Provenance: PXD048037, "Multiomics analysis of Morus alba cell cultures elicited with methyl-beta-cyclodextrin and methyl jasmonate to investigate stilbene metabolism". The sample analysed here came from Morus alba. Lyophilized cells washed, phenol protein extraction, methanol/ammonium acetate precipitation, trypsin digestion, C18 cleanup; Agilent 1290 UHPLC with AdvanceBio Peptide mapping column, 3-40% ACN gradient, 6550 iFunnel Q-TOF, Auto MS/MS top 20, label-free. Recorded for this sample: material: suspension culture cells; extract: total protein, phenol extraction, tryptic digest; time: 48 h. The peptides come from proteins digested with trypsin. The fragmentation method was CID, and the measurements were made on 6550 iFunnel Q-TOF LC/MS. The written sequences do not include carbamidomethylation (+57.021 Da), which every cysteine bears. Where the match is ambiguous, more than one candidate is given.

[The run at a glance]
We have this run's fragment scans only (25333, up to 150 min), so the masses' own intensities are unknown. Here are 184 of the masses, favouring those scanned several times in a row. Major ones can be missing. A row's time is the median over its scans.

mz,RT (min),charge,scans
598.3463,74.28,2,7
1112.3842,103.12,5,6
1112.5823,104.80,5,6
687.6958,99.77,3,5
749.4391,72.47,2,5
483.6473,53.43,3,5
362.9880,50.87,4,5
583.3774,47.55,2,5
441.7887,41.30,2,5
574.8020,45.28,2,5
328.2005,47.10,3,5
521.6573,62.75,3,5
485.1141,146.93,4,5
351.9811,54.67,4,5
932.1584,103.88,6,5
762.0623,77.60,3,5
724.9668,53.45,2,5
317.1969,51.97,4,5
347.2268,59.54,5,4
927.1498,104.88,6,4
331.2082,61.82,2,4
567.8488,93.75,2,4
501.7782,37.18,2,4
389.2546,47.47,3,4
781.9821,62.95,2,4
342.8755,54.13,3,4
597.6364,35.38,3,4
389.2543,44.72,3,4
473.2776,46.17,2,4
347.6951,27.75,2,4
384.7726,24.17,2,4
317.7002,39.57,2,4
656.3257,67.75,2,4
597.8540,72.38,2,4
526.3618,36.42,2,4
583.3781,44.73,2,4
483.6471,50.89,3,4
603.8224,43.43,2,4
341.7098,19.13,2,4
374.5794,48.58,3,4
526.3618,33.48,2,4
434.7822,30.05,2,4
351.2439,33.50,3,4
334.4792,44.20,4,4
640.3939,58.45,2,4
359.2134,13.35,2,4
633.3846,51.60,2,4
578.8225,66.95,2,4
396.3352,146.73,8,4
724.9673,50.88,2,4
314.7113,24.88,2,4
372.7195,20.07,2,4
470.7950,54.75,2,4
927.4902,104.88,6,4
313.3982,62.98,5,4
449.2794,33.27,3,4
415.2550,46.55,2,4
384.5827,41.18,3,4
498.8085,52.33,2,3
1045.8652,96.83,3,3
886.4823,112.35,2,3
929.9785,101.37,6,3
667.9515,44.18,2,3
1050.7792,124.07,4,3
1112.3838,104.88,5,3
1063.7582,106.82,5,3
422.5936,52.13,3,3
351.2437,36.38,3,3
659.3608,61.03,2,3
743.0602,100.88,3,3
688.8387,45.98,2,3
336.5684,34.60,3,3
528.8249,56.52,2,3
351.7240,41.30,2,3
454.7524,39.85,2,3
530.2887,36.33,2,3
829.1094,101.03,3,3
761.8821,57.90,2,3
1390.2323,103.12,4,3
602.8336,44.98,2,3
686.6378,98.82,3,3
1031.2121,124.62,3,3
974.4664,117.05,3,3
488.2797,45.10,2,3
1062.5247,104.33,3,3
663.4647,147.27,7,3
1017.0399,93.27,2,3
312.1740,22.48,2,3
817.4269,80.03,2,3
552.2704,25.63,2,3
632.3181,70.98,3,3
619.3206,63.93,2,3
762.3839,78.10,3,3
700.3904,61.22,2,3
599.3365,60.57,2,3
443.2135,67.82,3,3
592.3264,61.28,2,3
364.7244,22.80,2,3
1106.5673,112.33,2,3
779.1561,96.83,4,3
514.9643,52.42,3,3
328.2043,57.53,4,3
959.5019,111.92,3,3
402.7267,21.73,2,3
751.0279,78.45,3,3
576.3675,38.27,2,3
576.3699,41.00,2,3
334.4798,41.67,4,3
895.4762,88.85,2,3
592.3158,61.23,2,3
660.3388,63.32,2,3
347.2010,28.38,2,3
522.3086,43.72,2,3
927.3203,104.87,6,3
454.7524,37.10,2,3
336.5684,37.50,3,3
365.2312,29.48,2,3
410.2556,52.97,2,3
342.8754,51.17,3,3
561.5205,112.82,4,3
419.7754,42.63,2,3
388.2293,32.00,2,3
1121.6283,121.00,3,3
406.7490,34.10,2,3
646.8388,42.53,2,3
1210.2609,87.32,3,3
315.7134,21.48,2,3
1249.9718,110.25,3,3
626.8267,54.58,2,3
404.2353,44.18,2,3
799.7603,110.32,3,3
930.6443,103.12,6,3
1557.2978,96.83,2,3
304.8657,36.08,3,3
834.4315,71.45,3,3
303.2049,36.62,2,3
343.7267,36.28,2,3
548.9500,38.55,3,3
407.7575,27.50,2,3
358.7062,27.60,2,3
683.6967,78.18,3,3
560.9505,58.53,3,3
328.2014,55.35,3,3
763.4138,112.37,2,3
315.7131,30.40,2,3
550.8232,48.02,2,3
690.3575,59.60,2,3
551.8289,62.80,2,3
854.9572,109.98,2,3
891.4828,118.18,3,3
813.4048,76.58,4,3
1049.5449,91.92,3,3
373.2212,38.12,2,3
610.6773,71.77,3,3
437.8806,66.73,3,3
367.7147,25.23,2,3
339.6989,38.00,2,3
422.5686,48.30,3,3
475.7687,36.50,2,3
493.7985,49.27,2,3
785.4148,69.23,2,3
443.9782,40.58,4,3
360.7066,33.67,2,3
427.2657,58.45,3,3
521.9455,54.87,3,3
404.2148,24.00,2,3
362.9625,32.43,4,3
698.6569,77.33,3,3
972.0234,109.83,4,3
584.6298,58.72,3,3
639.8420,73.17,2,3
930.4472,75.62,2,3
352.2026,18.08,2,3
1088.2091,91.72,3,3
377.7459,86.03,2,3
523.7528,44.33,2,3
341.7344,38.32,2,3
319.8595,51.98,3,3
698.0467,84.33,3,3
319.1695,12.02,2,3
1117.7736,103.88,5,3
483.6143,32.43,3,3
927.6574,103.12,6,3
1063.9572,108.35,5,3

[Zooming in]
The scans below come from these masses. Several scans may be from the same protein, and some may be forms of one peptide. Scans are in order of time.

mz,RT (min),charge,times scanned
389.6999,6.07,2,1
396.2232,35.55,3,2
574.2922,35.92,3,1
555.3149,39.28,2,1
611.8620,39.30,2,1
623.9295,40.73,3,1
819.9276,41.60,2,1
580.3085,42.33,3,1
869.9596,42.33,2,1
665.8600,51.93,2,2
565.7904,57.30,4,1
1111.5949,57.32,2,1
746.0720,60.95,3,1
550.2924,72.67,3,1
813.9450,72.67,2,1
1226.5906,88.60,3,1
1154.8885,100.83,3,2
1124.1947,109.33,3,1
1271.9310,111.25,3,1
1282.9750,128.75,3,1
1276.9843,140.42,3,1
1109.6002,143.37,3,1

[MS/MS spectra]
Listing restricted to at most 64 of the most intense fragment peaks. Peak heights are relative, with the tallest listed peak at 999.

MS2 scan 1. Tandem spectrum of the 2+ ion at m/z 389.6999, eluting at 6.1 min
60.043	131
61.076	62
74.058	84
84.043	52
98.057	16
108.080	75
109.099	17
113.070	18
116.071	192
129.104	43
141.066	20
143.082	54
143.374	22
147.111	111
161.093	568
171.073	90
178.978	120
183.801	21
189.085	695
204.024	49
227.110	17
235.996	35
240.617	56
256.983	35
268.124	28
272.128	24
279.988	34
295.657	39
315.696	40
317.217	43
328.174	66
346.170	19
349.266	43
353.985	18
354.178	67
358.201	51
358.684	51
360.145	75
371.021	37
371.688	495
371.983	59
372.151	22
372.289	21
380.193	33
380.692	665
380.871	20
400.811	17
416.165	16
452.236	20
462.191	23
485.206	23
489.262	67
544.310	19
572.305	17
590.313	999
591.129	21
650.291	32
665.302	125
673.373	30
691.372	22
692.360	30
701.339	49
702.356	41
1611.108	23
Best candidate: STTGDGLK (prob. 95%)
Protein: a variant or close relative of Chalcone synthase 3 (CHS3, A0A0M3STX2, Morus alba)
Peaks accounted for: 147.111 y1; 317.217 y3; 489.262 y5; 590.313 y6; 295.657 y6(2+); 691.372 y7; 189.085 b2; 462.191 b5; 572.305 y6-H2O; 171.073 b2-H2O; 272.128 b3-H2O; 161.093 a2; 380.692 precursor-H2O(2+)

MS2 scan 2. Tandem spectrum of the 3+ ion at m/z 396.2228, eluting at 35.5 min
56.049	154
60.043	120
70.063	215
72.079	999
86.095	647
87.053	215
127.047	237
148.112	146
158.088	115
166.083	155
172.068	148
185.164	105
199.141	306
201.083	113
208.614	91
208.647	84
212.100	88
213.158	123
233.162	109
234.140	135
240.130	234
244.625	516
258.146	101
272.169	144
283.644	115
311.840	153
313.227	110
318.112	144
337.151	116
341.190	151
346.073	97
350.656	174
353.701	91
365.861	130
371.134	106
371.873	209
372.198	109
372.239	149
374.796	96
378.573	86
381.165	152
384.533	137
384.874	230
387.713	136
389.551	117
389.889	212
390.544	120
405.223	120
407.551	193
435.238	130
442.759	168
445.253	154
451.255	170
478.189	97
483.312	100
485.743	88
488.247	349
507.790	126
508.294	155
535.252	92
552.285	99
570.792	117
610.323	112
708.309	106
Best candidate: VVLSVSNPDTR (prob. 45%)
Protein: ERBB-3 BINDING PROTEIN 1 (L484_012024, W9R290, Morus notabilis), if the peptide is right
Peaks accounted for: 488.247 y4; 244.625 y4(2+); 199.141 b2; 485.743 y9-H2O(2+); 390.544 precursor-NH3(3+); 60.043 imm S; 70.063 imm P; 72.079 imm V; 86.095 imm L/I

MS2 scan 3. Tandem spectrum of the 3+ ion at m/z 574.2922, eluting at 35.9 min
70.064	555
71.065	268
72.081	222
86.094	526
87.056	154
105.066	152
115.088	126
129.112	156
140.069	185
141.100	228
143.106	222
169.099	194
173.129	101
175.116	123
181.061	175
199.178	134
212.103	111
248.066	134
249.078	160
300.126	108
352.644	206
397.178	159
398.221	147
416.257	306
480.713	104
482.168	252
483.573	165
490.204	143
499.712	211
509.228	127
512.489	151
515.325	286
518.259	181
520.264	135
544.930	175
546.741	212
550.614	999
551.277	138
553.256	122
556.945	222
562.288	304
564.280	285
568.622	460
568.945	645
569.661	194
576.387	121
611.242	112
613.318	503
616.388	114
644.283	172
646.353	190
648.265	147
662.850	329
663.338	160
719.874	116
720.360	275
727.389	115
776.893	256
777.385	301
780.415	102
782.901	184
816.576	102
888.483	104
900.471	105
Best candidate: APNNVSVEGSQTVIQR, carrying a sodium ion in place of a proton (+21.982 Da) at an undetermined site (prob. 90%)
Protein: a variant or close relative of Chalcone synthase 3 (CHS3, A0A0M3STX2, Morus alba)
Peaks accounted for: 175.116 y1; 416.257 y3; 515.325 y4; 616.388 y5; 888.483 y8; 520.264 y9(2+); 613.318 y11(2+); 662.850 y12(2+); 719.874 y13(2+); 776.893 y14(2+); 550.614 y15(3+); 169.099 b2; 397.178 b4; 141.100 a2; 568.622 precursor-NH3(3+); 70.064 imm P; 72.081 imm V; 86.094 imm L/I; 87.056 imm N

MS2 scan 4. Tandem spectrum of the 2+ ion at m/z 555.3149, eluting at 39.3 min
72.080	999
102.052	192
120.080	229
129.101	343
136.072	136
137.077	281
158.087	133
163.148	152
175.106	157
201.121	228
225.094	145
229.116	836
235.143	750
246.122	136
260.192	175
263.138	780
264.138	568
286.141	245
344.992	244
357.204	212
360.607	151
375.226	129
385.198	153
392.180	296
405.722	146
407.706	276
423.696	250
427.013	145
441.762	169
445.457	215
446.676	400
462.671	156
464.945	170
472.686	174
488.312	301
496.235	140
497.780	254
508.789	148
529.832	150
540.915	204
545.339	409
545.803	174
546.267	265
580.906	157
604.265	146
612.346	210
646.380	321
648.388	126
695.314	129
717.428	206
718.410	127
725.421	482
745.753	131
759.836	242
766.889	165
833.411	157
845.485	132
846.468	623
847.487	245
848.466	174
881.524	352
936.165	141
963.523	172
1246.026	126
Best candidate: VEGVLSHQLK (prob. 90%)
Protein: ERBB-3 BINDING PROTEIN 1 (L484_012024, W9R290, Morus notabilis)
Peaks accounted for: 260.192 y2; 612.346 y5; 725.421 y6; 881.524 y8; 229.116 b2; 286.141 b3; 963.523 b9; 129.101 y1-H2O; 833.411 b8-NH3; 201.121 a2; 72.080 imm V

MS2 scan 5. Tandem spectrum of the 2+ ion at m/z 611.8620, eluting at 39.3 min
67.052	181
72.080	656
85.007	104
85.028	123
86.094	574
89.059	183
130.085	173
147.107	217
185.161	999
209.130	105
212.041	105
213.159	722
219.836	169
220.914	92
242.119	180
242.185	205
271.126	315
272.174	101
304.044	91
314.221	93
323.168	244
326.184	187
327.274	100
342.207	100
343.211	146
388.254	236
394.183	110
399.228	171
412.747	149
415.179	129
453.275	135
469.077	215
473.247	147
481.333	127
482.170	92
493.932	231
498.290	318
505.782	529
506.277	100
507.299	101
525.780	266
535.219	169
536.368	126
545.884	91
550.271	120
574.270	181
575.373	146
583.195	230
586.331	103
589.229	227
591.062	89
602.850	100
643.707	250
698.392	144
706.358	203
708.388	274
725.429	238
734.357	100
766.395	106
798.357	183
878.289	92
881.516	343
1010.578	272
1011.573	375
Compared with scan 4, this peptide measures about 113.09 Da heavier. The peaks in common include that scan's y6 and y8. Moved by the same mass: scan 4's b3 to 399.228 (b4 here).
Best candidate: IVEGVLSHQLK (prob. 99%)
Protein: ERBB-3 BINDING PROTEIN 1 (L484_012024, W9R290, Morus notabilis)
Peaks accounted for: 388.254 y3; 725.429 y6; 412.747 y7(2+); 881.516 y8; 505.782 y9(2+); 213.159 b2; 399.228 b4; 498.290 b5; 130.085 y1-NH3; 242.185 y2-H2O; 507.299 y4-H2O; 602.850 precursor-H2O(2+); 72.080 imm V; 86.094 imm L/I

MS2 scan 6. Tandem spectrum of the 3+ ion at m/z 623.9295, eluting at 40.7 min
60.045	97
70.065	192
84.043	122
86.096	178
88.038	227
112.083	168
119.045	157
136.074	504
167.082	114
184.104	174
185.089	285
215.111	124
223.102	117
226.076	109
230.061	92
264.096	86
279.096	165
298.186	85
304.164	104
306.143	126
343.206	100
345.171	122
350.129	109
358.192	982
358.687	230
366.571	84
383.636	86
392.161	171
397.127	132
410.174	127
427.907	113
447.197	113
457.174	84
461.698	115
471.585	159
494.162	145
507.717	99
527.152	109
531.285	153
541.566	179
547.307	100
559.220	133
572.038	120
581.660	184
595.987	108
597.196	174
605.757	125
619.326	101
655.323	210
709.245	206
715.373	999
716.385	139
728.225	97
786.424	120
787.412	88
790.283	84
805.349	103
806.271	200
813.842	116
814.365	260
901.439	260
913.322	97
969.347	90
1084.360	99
Best candidate: ENPSMCSYDAPSINER (prob. 99%)
Protein: a variant or close relative of Chalcone synthase 3 (CHS3, A0A0M3STX2, Morus alba)
Peaks accounted for: 304.164 y2; 531.285 y4; 715.373 y6; 358.192 y6(2+); 786.424 y7; 901.439 y8; 813.842 y14(2+); 559.220 b5; 806.271 b7; 969.347 b8; 1084.360 b9; 805.349 y14-NH3(2+); 410.174 b4-H2O; 279.096 internal YD; 60.045 imm S; 70.065 imm P; 86.096 imm L/I; 88.038 imm D; 136.074 imm Y

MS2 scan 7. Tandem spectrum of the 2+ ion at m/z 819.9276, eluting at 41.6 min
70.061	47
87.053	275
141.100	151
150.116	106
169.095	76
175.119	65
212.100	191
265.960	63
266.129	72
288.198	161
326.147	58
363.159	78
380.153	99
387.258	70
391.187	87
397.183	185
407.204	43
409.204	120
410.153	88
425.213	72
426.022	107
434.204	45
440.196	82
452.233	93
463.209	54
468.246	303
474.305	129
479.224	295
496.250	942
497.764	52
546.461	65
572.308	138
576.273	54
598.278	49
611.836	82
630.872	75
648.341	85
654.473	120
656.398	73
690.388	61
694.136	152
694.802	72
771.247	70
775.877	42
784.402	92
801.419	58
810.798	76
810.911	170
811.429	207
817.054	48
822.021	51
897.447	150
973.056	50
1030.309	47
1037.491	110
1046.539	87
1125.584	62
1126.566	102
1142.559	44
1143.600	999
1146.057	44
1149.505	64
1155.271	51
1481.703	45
Best candidate: APNNVPVEESQSVIR (prob. 99%)
Protein: a variant or close relative of Chalcone synthase 3 (CHS3, A0A0M3STX2, Morus alba)
Peaks accounted for: 175.119 y1; 288.198 y2; 474.305 y4; 1046.539 y9; 1143.600 y10; 572.308 y10(2+); 784.402 y14(2+); 169.095 b2; 397.183 b4; 496.250 b5; 1037.491 b10; 801.419 y7-NH3; 1125.584 y10-H2O; 1126.566 y10-NH3; 380.153 b4-NH3; 479.224 b5-NH3; 576.273 b6-NH3; 141.100 a2; 810.911 precursor-H2O(2+); 326.147 internal PNN; 425.213 internal PNNV

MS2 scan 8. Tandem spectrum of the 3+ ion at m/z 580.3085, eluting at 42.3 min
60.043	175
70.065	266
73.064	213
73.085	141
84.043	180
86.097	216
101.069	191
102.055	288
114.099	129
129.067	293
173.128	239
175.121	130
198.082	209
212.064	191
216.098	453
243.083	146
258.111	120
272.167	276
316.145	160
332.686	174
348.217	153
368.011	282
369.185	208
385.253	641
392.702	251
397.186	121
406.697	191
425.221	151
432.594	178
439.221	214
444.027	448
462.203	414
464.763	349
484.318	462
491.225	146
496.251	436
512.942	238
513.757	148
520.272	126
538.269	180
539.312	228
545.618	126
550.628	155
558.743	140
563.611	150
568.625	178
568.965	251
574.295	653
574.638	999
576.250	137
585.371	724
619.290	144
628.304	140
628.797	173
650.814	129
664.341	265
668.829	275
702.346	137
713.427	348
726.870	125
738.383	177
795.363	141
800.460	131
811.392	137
Best candidate: APNNVSVEQSQTVIPR (prob. 99%)
Protein: a variant or close relative of Chalcone synthase 3 (CHS3, A0A0M3STX2, Morus alba)
Peaks accounted for: 175.121 y1; 272.167 y2; 385.253 y3; 484.318 y4; 585.371 y5; 713.427 y6; 800.460 y7; 464.763 y8(2+); 397.186 b4; 496.251 b5; 811.392 b8; 348.217 y6-H2O(2+); 520.272 y9-H2O(2+); 664.341 b7-H2O; 369.185 a4; 574.295 precursor-H2O(3+); 574.638 precursor-NH3(3+); 216.098 internal QS; 60.043 imm S; 70.065 imm P; 84.043 imm E-H2O; 86.097 imm L/I; 102.055 imm E

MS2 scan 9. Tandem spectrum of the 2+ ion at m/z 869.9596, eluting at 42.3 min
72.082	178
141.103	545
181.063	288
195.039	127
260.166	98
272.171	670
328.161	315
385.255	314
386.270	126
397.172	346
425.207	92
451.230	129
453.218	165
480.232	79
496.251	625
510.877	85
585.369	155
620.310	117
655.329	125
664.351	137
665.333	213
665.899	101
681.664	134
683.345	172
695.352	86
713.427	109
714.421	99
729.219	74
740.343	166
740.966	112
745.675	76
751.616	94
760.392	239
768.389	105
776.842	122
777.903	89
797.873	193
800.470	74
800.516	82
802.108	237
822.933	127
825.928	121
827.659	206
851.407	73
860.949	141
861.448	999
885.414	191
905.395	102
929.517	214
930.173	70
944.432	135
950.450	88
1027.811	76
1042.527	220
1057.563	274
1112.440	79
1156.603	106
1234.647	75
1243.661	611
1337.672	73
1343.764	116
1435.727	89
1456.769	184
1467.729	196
Same neutral mass as scan 8, at another charge and at about the same time. Shared peaks include scan 8's b5, y2, y3, y5 and y6.
Best candidate: APNNVSVEQSQTVIPR (prob. 99%)
Protein: a variant or close relative of Chalcone synthase 3 (CHS3, A0A0M3STX2, Morus alba)
Peaks accounted for: 272.171 y2; 385.255 y3; 585.369 y5; 713.427 y6; 1057.563 y9; 1243.661 y11; 1456.769 y13; 496.251 b5; 1467.729 b14; 825.928 y15-NH3(2+); 141.103 a2; 860.949 precursor-H2O(2+); 861.448 precursor-NH3(2+); 328.161 internal NNV; 72.082 imm V

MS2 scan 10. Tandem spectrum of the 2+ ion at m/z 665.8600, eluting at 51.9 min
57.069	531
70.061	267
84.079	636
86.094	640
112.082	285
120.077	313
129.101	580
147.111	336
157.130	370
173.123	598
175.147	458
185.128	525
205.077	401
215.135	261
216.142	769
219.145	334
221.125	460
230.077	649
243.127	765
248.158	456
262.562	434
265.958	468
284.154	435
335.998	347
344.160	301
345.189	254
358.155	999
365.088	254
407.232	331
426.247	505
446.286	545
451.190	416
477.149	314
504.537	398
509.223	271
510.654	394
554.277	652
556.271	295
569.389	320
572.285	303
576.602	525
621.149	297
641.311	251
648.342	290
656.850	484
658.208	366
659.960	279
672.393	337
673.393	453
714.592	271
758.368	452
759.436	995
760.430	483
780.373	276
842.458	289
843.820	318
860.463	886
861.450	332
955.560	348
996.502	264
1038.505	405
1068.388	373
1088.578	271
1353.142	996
Best candidate: ELDLTSPEVVTK (prob. 99%)
Protein: ERBB-3 BINDING PROTEIN 1 (L484_012024, W9R290, Morus notabilis)
Peaks accounted for: 147.111 y1; 248.158 y2; 446.286 y4; 672.393 y6; 759.436 y7; 860.463 y8; 1088.578 y10; 243.127 b2; 358.155 b3; 572.285 b5; 129.101 y1-H2O; 842.458 y8-H2O; 955.560 y9-H2O; 554.277 b5-H2O; 641.311 b6-H2O; 215.135 a2; 656.850 precursor-H2O(2+); 84.079 imm K-NH3; 86.094 imm L/I

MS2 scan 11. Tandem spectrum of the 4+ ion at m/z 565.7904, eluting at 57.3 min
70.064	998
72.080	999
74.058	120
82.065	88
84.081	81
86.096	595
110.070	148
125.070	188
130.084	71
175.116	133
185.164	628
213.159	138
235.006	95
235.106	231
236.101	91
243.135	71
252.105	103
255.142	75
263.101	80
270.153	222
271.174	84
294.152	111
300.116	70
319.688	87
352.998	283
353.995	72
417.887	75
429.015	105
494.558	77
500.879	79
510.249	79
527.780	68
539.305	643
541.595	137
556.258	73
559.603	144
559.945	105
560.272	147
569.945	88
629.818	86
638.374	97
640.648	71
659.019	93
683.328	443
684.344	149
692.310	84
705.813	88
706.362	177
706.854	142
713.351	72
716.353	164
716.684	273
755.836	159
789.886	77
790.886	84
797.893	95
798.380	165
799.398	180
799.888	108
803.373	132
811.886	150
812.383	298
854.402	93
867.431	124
Best candidate: no peptide assigned

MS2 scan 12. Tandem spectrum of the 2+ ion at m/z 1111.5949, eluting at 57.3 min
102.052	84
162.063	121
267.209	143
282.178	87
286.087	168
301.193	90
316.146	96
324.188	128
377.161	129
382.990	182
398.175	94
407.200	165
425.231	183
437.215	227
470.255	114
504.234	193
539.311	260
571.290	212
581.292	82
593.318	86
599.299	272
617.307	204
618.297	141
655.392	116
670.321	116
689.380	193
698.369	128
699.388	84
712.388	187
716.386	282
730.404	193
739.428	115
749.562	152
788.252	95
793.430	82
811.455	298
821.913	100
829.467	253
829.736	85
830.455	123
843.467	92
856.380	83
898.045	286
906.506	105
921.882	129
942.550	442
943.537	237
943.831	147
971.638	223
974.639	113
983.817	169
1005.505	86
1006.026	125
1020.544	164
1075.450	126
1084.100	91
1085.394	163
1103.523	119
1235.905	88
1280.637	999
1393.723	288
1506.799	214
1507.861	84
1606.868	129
Best candidate: LVSTSEVILPNSENTVGGHLR (prob. 90%)
Protein: a variant or close relative of Chalcone synthase 3 (CHS3, A0A0M3STX2, Morus alba)
Peaks accounted for: 539.311 y5; 739.428 y7; 1280.637 y12; 1393.723 y13; 1506.799 y14; 1005.505 y19(2+); 617.307 b6; 716.386 b7; 829.467 b8; 942.550 b9; 282.178 b3-H2O; 470.255 b5-H2O; 599.299 b6-H2O; 698.369 b7-H2O; 811.455 b8-H2O

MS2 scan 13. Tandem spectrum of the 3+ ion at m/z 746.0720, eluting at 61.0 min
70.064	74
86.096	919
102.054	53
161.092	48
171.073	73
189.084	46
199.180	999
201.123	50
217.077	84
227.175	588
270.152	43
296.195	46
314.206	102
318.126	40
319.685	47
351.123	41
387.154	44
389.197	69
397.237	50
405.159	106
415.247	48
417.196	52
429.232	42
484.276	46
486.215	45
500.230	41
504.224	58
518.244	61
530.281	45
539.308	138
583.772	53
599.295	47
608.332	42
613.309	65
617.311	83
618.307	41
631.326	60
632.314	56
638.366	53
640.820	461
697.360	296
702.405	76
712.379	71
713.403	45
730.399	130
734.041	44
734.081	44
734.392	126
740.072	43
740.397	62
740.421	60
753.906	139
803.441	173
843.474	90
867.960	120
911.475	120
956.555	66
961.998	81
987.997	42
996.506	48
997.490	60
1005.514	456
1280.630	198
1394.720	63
Best candidate: LISTSEVILPNSENTVGGHLR (prob. 99%)
Protein: a variant or close relative of Chalcone synthase 3 (CHS3, A0A0M3STX2, Morus alba)
Peaks accounted for: 539.308 y5; 270.152 y5(2+); 638.366 y6; 319.685 y6(2+); 1280.630 y12; 640.820 y12(2+); 697.360 y13(2+); 753.906 y14(2+); 803.441 y15(2+); 867.960 y16(2+); 911.475 y17(2+); 961.998 y18(2+); 1005.514 y19(2+); 227.175 b2; 314.206 b3; 415.247 b4; 631.326 b6; 730.399 b7; 843.474 b8; 956.555 b9; 583.772 y11-NH3(2+); 632.314 y12-NH3(2+); 996.506 y19-H2O(2+); 296.195 b3-H2O; 397.237 b4-H2O; 484.276 b5-H2O; 613.309 b6-H2O; 712.379 b7-H2O; 199.180 a2; 702.405 a7; 740.072 precursor-H2O(3+); 740.397 precursor-NH3(3+); 201.123 internal IS; 318.126 internal TSE; 405.159 internal STSE; 417.196 internal TSEV; 429.232 internal SEVI; 70.064 imm P; 86.096 imm L/I; 102.054 imm E

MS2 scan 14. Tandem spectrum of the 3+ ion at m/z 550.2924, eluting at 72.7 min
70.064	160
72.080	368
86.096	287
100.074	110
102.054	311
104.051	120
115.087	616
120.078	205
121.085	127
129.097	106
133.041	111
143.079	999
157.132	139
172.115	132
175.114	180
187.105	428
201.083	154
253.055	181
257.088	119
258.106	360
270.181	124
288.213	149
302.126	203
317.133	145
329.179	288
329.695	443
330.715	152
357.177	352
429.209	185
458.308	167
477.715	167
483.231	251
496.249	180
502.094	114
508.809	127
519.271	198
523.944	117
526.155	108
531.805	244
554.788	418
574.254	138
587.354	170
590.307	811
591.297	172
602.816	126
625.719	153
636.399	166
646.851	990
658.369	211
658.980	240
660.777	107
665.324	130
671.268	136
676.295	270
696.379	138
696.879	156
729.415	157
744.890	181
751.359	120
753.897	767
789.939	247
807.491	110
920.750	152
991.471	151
Best candidate: not identified

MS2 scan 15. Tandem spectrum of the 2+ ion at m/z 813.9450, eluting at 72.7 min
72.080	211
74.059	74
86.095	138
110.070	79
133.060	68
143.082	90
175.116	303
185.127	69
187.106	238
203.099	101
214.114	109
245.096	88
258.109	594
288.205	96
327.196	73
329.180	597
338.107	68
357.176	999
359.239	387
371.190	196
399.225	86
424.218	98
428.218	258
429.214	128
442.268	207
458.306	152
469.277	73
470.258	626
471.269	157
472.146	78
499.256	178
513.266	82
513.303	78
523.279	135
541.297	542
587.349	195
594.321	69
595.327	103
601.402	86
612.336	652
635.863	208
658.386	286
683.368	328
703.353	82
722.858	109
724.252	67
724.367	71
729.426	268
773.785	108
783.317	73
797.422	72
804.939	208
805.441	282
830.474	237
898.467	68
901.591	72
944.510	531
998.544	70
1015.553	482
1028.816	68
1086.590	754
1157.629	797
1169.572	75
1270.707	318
Best candidate: AADVIAAANTAAEVALR (prob. 99%)
Protein: ERBB-3 BINDING PROTEIN 1 (L484_012024, W9R290, Morus notabilis)
Peaks accounted for: 175.116 y1; 288.205 y2; 359.239 y3; 458.306 y4; 587.349 y5; 658.386 y6; 729.426 y7; 830.474 y8; 944.510 y9; 1015.553 y10; 1086.590 y11; 1157.629 y12; 1270.707 y13; 635.863 y13(2+); 143.082 b2; 258.109 b3; 357.176 b4; 470.258 b5; 541.297 b6; 612.336 b7; 683.368 b8; 797.422 b9; 898.467 b10; 1169.572 b13; 998.544 y10-NH3; 523.279 b6-H2O; 594.321 b7-H2O; 329.180 a4; 442.268 a5; 513.303 a6; 804.939 precursor-H2O(2+); 805.441 precursor-NH3(2+); 185.127 internal IA; 371.190 internal AAEV; 399.225 internal ADVI; 72.080 imm V; 74.059 imm T; 86.095 imm L/I

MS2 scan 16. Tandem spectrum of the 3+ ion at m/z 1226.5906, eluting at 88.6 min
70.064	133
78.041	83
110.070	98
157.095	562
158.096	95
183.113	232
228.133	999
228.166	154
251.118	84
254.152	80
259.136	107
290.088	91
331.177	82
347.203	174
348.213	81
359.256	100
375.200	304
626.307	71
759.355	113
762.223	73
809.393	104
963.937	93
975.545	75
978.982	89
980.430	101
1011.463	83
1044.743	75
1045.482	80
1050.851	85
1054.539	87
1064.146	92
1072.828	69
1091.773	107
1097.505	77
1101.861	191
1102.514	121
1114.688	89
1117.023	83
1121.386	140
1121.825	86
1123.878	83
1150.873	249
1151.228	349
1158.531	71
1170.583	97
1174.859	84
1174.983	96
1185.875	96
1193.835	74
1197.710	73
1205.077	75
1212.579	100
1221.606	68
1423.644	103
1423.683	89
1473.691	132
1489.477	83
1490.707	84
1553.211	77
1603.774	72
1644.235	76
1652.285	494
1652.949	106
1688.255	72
Best candidate: GVAFPTCVSVNNTVCHFSPLASD[+14.0157]ESVLEDGDIVK (prob. 10%); GVAFPTCVSVNNTVCHFSPLASDESVLED[+14.0157]GDIVK (prob. 10%); GVAFPTCVSVNNTVCHFSPLASDESVLEDGD[+14.0157]IVK (prob. 10%); GVAFPTCVSVNNTVCHFSPLASDESVLE[+14.0157]DGDIVK (prob. 5%)
Protein: ERBB-3 BINDING PROTEIN 1 (L484_012024, W9R290, Morus notabilis), if the peptide is right
Peaks accounted for, taking the likeliest candidate: 359.256 y3; 1490.707 y14; 1603.774 y15; 1423.683 y26(2+); 1553.211 y28(2+); 1652.285 y30(2+); 1150.873 y31(3+); 157.095 b2; 228.133 b3; 375.200 b4; 228.166 y2-H2O; 1473.691 y14-NH3; 980.430 b18-H2O(2+); 347.203 a4; 70.064 imm P; 110.070 imm H

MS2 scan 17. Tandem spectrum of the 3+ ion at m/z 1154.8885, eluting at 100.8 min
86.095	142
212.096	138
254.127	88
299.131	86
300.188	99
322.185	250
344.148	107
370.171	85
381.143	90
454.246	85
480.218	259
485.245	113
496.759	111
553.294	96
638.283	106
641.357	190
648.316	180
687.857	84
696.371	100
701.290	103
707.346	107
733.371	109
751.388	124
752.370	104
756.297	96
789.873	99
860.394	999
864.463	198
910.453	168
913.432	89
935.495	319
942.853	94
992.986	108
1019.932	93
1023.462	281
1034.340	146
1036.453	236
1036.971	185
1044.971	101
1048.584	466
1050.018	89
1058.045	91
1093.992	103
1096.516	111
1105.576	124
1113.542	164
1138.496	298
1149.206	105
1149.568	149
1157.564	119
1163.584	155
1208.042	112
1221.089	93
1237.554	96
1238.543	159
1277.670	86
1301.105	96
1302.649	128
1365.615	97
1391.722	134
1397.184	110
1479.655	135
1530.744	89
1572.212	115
Best candidate: GGHEVASILAIGTANPSNFFNQVDYPDYYFR (prob. 99%)
Protein: a variant or close relative of Chalcone synthase 3 (CHS3, A0A0M3STX2, Morus alba)
Peaks accounted for: 322.185 y2; 485.245 y3; 648.316 y4; 860.394 y6; 1023.462 y7; 1138.496 y8; 1237.554 y9; 1365.615 y10; 1479.655 y11; 1036.453 y16(2+); 1208.042 y20(2+); 480.218 b5; 638.283 b7; 864.463 b9; 935.495 b10; 1048.584 b11; 553.294 b12(2+); 1277.670 b14; 1391.722 b15; 696.371 b15(2+); 1113.542 b22(2+); 733.371 b8-H2O; 687.857 b15-NH3(2+); 910.453 b19-NH3(2+); 1149.206 precursor-NH3(3+); 370.171 internal ANPS; 86.095 imm L/I

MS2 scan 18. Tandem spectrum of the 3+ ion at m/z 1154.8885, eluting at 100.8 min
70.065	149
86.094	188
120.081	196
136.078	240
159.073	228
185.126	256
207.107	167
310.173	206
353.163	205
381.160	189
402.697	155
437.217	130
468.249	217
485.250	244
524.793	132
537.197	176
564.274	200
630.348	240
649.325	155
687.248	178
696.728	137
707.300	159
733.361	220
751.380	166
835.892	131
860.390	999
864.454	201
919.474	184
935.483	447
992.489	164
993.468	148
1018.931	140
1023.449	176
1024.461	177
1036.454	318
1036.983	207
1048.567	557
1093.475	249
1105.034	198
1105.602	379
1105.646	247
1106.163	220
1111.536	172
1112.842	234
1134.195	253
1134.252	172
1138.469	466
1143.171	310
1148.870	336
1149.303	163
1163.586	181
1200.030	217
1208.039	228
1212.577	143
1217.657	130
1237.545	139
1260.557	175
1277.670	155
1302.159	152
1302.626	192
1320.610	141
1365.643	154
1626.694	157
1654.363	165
The same precursor as scan 17 and at about the same time. The peaks in common include that scan's b11, b14, y3, y6, y7, y9, y16(2+) and y20(2+).
Best candidate: GGHEVASILAIGTANPSNFFNQVDYPDYYFR (prob. 90%)
Protein: a variant or close relative of Chalcone synthase 3 (CHS3, A0A0M3STX2, Morus alba)
Peaks accounted for: 485.250 y3; 860.390 y6; 1023.449 y7; 1138.469 y8; 1237.545 y9; 1626.694 y12; 1036.454 y16(2+); 1093.475 y17(2+); 1208.039 y20(2+); 751.380 b8; 864.454 b9; 935.483 b10; 468.249 b10(2+); 1048.567 b11; 524.793 b11(2+); 1105.602 b12; 1277.670 b14; 992.489 b20(2+); 733.361 b8-H2O; 630.348 b14-H2O(2+); 1105.034 b22-NH3(2+); 1148.870 precursor-H2O(3+); 159.073 internal AS; 185.126 internal LA; 70.065 imm P; 86.094 imm L/I; 120.081 imm F; 136.078 imm Y; 1024.461 y7 13C

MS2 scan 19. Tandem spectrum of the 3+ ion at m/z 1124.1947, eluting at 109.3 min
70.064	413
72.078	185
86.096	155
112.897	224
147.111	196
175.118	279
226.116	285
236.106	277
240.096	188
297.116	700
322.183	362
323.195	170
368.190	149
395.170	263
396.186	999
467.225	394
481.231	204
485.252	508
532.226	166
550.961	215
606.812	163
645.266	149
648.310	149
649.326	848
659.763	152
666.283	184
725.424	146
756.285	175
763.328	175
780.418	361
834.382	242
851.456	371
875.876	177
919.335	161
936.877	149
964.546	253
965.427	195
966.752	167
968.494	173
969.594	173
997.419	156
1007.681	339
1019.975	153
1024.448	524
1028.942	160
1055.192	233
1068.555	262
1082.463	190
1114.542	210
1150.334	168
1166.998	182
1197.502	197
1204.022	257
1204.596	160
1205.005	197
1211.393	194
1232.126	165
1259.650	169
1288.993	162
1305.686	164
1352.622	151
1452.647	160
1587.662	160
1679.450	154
Best candidate: AGPAVASILAIGTSNPSNYFNQAEYADYYFR (prob. 90%)
Protein: a variant or close relative of Chalcone synthase 3 (CHS3, A0A0M3STX2, Morus alba)
Peaks accounted for: 175.118 y1; 322.183 y2; 485.252 y3; 648.310 y4; 763.328 y5; 834.382 y6; 997.419 y7; 1197.502 y9; 1024.448 y16(2+); 1204.022 y20(2+); 1352.622 y23(2+); 1452.647 y25(2+); 226.116 b3; 1166.998 y19-NH3(2+); 1305.686 b15-H2O; 70.064 imm P; 72.078 imm V; 86.096 imm L/I

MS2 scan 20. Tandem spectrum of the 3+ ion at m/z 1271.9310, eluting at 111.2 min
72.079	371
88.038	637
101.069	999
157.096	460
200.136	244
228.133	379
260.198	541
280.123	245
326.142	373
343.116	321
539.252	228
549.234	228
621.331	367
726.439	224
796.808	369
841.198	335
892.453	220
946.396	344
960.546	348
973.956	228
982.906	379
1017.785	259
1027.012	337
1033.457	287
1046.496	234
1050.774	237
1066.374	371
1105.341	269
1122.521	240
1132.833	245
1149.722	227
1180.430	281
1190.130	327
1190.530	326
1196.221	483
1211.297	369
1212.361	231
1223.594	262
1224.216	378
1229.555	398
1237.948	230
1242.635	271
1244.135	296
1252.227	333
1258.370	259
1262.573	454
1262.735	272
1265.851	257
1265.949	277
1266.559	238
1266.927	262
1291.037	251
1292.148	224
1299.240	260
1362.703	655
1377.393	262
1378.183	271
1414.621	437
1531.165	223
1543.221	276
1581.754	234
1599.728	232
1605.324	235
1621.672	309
Best candidate: NIQTCLEEAFSPYGISDWNSVFWAPHPGGAAIIK with a calcium ion in place of two protons (+37.947 Da) (unlocalised) (prob. 40%)
Protein: a variant or close relative of Chalcone synthase 3 (CHS3, A0A0M3STX2, Morus alba), if the peptide is right
Peaks accounted for: 260.198 y2; 726.439 y8; 960.546 y10; 1027.012 y19(2+); 228.133 b2; 1621.672 b28(2+); 200.136 a2; 1265.949 precursor-H2O(3+); 72.079 imm V; 88.038 imm D; 101.069 imm Q

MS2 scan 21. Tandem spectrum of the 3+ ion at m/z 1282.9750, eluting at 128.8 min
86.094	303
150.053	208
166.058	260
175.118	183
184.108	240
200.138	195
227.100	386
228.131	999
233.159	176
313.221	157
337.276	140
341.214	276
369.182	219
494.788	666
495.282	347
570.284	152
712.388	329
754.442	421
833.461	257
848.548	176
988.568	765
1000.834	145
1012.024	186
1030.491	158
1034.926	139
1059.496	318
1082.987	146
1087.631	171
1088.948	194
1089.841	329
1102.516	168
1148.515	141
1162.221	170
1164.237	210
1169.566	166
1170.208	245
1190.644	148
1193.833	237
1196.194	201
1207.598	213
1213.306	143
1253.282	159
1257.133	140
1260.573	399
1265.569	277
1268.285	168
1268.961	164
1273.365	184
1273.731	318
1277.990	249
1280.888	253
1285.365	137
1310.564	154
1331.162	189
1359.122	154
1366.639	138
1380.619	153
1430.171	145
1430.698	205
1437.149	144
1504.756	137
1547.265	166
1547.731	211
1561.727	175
Best candidate: NIQTCLEEAFTPFGISDWNSLFWVPHPGGAAILR as its M+3 isotope (prob. 50%); NIQTCLEEAFTPFGISDWN[+0.9840]SLFWVPHPGGAAILR as its M+2 isotope (prob. 5%)
Protein: a variant or close relative of Chalcone synthase 3 (CHS3, A0A0M3STX2, Morus alba), if the peptide is right
Peaks accounted for, taking the likeliest candidate: 175.118 y1; 754.442 y8; 988.568 y10; 494.788 y10(2+); 1087.631 y11; 1273.731 y12; 228.131 b2; 1059.496 b9; 200.138 a2; 86.094 imm L/I

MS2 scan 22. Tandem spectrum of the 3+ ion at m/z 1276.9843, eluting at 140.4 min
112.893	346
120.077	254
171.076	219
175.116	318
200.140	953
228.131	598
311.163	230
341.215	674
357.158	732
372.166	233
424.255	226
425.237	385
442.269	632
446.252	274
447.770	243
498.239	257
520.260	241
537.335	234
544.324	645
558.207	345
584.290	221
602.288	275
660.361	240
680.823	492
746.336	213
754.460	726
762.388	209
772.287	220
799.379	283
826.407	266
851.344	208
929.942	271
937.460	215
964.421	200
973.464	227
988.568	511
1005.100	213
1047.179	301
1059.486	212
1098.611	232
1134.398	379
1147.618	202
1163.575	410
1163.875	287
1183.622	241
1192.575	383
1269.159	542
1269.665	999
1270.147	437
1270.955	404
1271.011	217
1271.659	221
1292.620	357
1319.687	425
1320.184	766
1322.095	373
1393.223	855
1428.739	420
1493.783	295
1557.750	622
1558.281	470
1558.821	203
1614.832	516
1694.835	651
Best candidate: NILTCLEEAFTPFGISDWNSLFWVPHPGGAAILR (prob. 90%)
Protein: a variant or close relative of Chalcone synthase 3 (CHS3, A0A0M3STX2, Morus alba)
Peaks accounted for: 175.116 y1; 754.460 y8; 988.568 y10; 544.324 y11(2+); 1269.159 y23(2+); 1319.687 y24(2+); 1393.223 y25(2+); 1428.739 y26(2+); 1557.750 y28(2+); 1163.575 y31(3+); 228.131 b2; 341.215 b3; 442.269 b4; 602.288 b5; 973.464 b8; 1292.620 b11; 424.255 b4-H2O; 425.237 b4-NH3; 584.290 b5-H2O; 826.407 b7-H2O; 200.140 a2; 1270.955 precursor-H2O(3+); 1269.665 y23(2+) 13C; 1320.184 y24(2+) 13C

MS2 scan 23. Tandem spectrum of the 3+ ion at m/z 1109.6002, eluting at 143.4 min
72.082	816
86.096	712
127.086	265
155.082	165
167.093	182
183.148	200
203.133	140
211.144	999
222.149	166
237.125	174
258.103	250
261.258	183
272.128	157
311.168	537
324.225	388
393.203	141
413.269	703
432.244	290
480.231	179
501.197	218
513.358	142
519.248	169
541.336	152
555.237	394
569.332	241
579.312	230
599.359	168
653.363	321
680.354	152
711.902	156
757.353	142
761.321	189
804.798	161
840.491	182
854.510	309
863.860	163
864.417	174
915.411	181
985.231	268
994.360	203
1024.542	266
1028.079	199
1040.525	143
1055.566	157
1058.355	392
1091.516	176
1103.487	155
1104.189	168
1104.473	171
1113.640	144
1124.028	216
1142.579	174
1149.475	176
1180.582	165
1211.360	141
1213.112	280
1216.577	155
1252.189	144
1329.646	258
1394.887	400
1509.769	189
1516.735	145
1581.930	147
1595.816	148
Best candidate: STTGDGLEWGVLLGFGPGLTVETVVLQ[+0.9840]SVPIIA (prob. 35%); STTGDGLEWGVLLGFGPGLTVETVVLQSVPIIA as its M+1 isotope (prob. 25%)
Protein: a variant or close relative of Chalcone synthase 3 (CHS3, A0A0M3STX2, Morus alba), if the peptide is right
Peaks accounted for, taking the likeliest candidate: 203.133 y2; 413.269 y4; 599.359 y6; 761.321 b8; 1103.487 b11; 1216.577 b12; 1329.646 b13; 501.197 b6-H2O; 324.225 internal PII; 72.082 imm V; 86.096 imm L/I

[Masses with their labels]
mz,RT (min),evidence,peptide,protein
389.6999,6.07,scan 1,STTGDGLK,a variant or close relative of CHS3
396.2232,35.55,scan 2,VVLSVSNPDTR (only a guess),"ERBB-3 BINDING PROTEIN 1 (W9R290), if the peptide is right"
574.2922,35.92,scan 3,"APNNVSVEGSQTVIQR plus a sodium ion in place of a proton (+21.982 Da), site not determined",a variant or close relative of CHS3
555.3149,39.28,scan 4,VEGVLSHQLK,ERBB-3 BINDING PROTEIN 1 (W9R290)
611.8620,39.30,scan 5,IVEGVLSHQLK,ERBB-3 BINDING PROTEIN 1 (W9R290)
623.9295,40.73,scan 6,ENPSMCSYDAPSINER,a variant or close relative of CHS3
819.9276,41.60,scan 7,APNNVPVEESQSVIR,a variant or close relative of CHS3
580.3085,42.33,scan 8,APNNVSVEQSQTVIPR,a variant or close relative of CHS3
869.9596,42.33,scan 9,APNNVSVEQSQTVIPR,a variant or close relative of CHS3
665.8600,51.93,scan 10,ELDLTSPEVVTK,ERBB-3 BINDING PROTEIN 1 (W9R290)
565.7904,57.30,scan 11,unknown,-
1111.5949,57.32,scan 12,LVSTSEVILPNSENTVGGHLR,a variant or close relative of CHS3
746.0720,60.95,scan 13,LISTSEVILPNSENTVGGHLR,a variant or close relative of CHS3
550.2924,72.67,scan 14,unknown,-
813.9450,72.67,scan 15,AADVIAAANTAAEVALR,ERBB-3 BINDING PROTEIN 1 (W9R290)
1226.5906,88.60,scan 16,GVAFPTCVSVNNTVCHFSPLASD[+14.0157]ESVLEDGDIVK (only a guess),"ERBB-3 BINDING PROTEIN 1 (W9R290), if the peptide is right"
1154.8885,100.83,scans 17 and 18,GGHEVASILAIGTANPSNFFNQVDYPDYYFR,a variant or close relative of CHS3
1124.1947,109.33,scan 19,AGPAVASILAIGTSNPSNYFNQAEYADYYFR,a variant or close relative of CHS3
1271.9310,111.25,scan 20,NIQTCLEEAFSPYGISDWNSVFWAPHPGGAAIIK with a calcium ion in place of two protons (+37.947 Da) (unlocalised) (only a guess),"a variant or close relative of CHS3, if the peptide is right"
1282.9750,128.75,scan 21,NIQTCLEEAFTPFGISDWNSLFWVPHPGGAAILR as its M+3 isotope (uncertain),"a variant or close relative of CHS3, if the peptide is right"
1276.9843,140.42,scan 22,NILTCLEEAFTPFGISDWNSLFWVPHPGGAAILR,a variant or close relative of CHS3
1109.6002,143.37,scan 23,STTGDGLEWGVLLGFGPGLTVETVVLQ[+0.9840]SVPIIA (only a guess),"a variant or close relative of CHS3, if the peptide is right"

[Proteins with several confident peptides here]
- Scans 1, 3, 6, 7, 8, 9, 12, 13, 17, 18, 19 and 22: 10 peptides of Chalcone synthase 3 (CHS3, A0A0M3STX2, Morus alba) or of its close relatives. Scans 20, 21 and 23 may belong here too.
- Scans 4, 5, 10 and 15: 4 peptides of ERBB-3 BINDING PROTEIN 1 (L484_012024, W9R290, Morus notabilis). These scans cover residues 10-21, 151-167 and 208-218 of its 424 residues. Scans 2 and 16 may belong here too.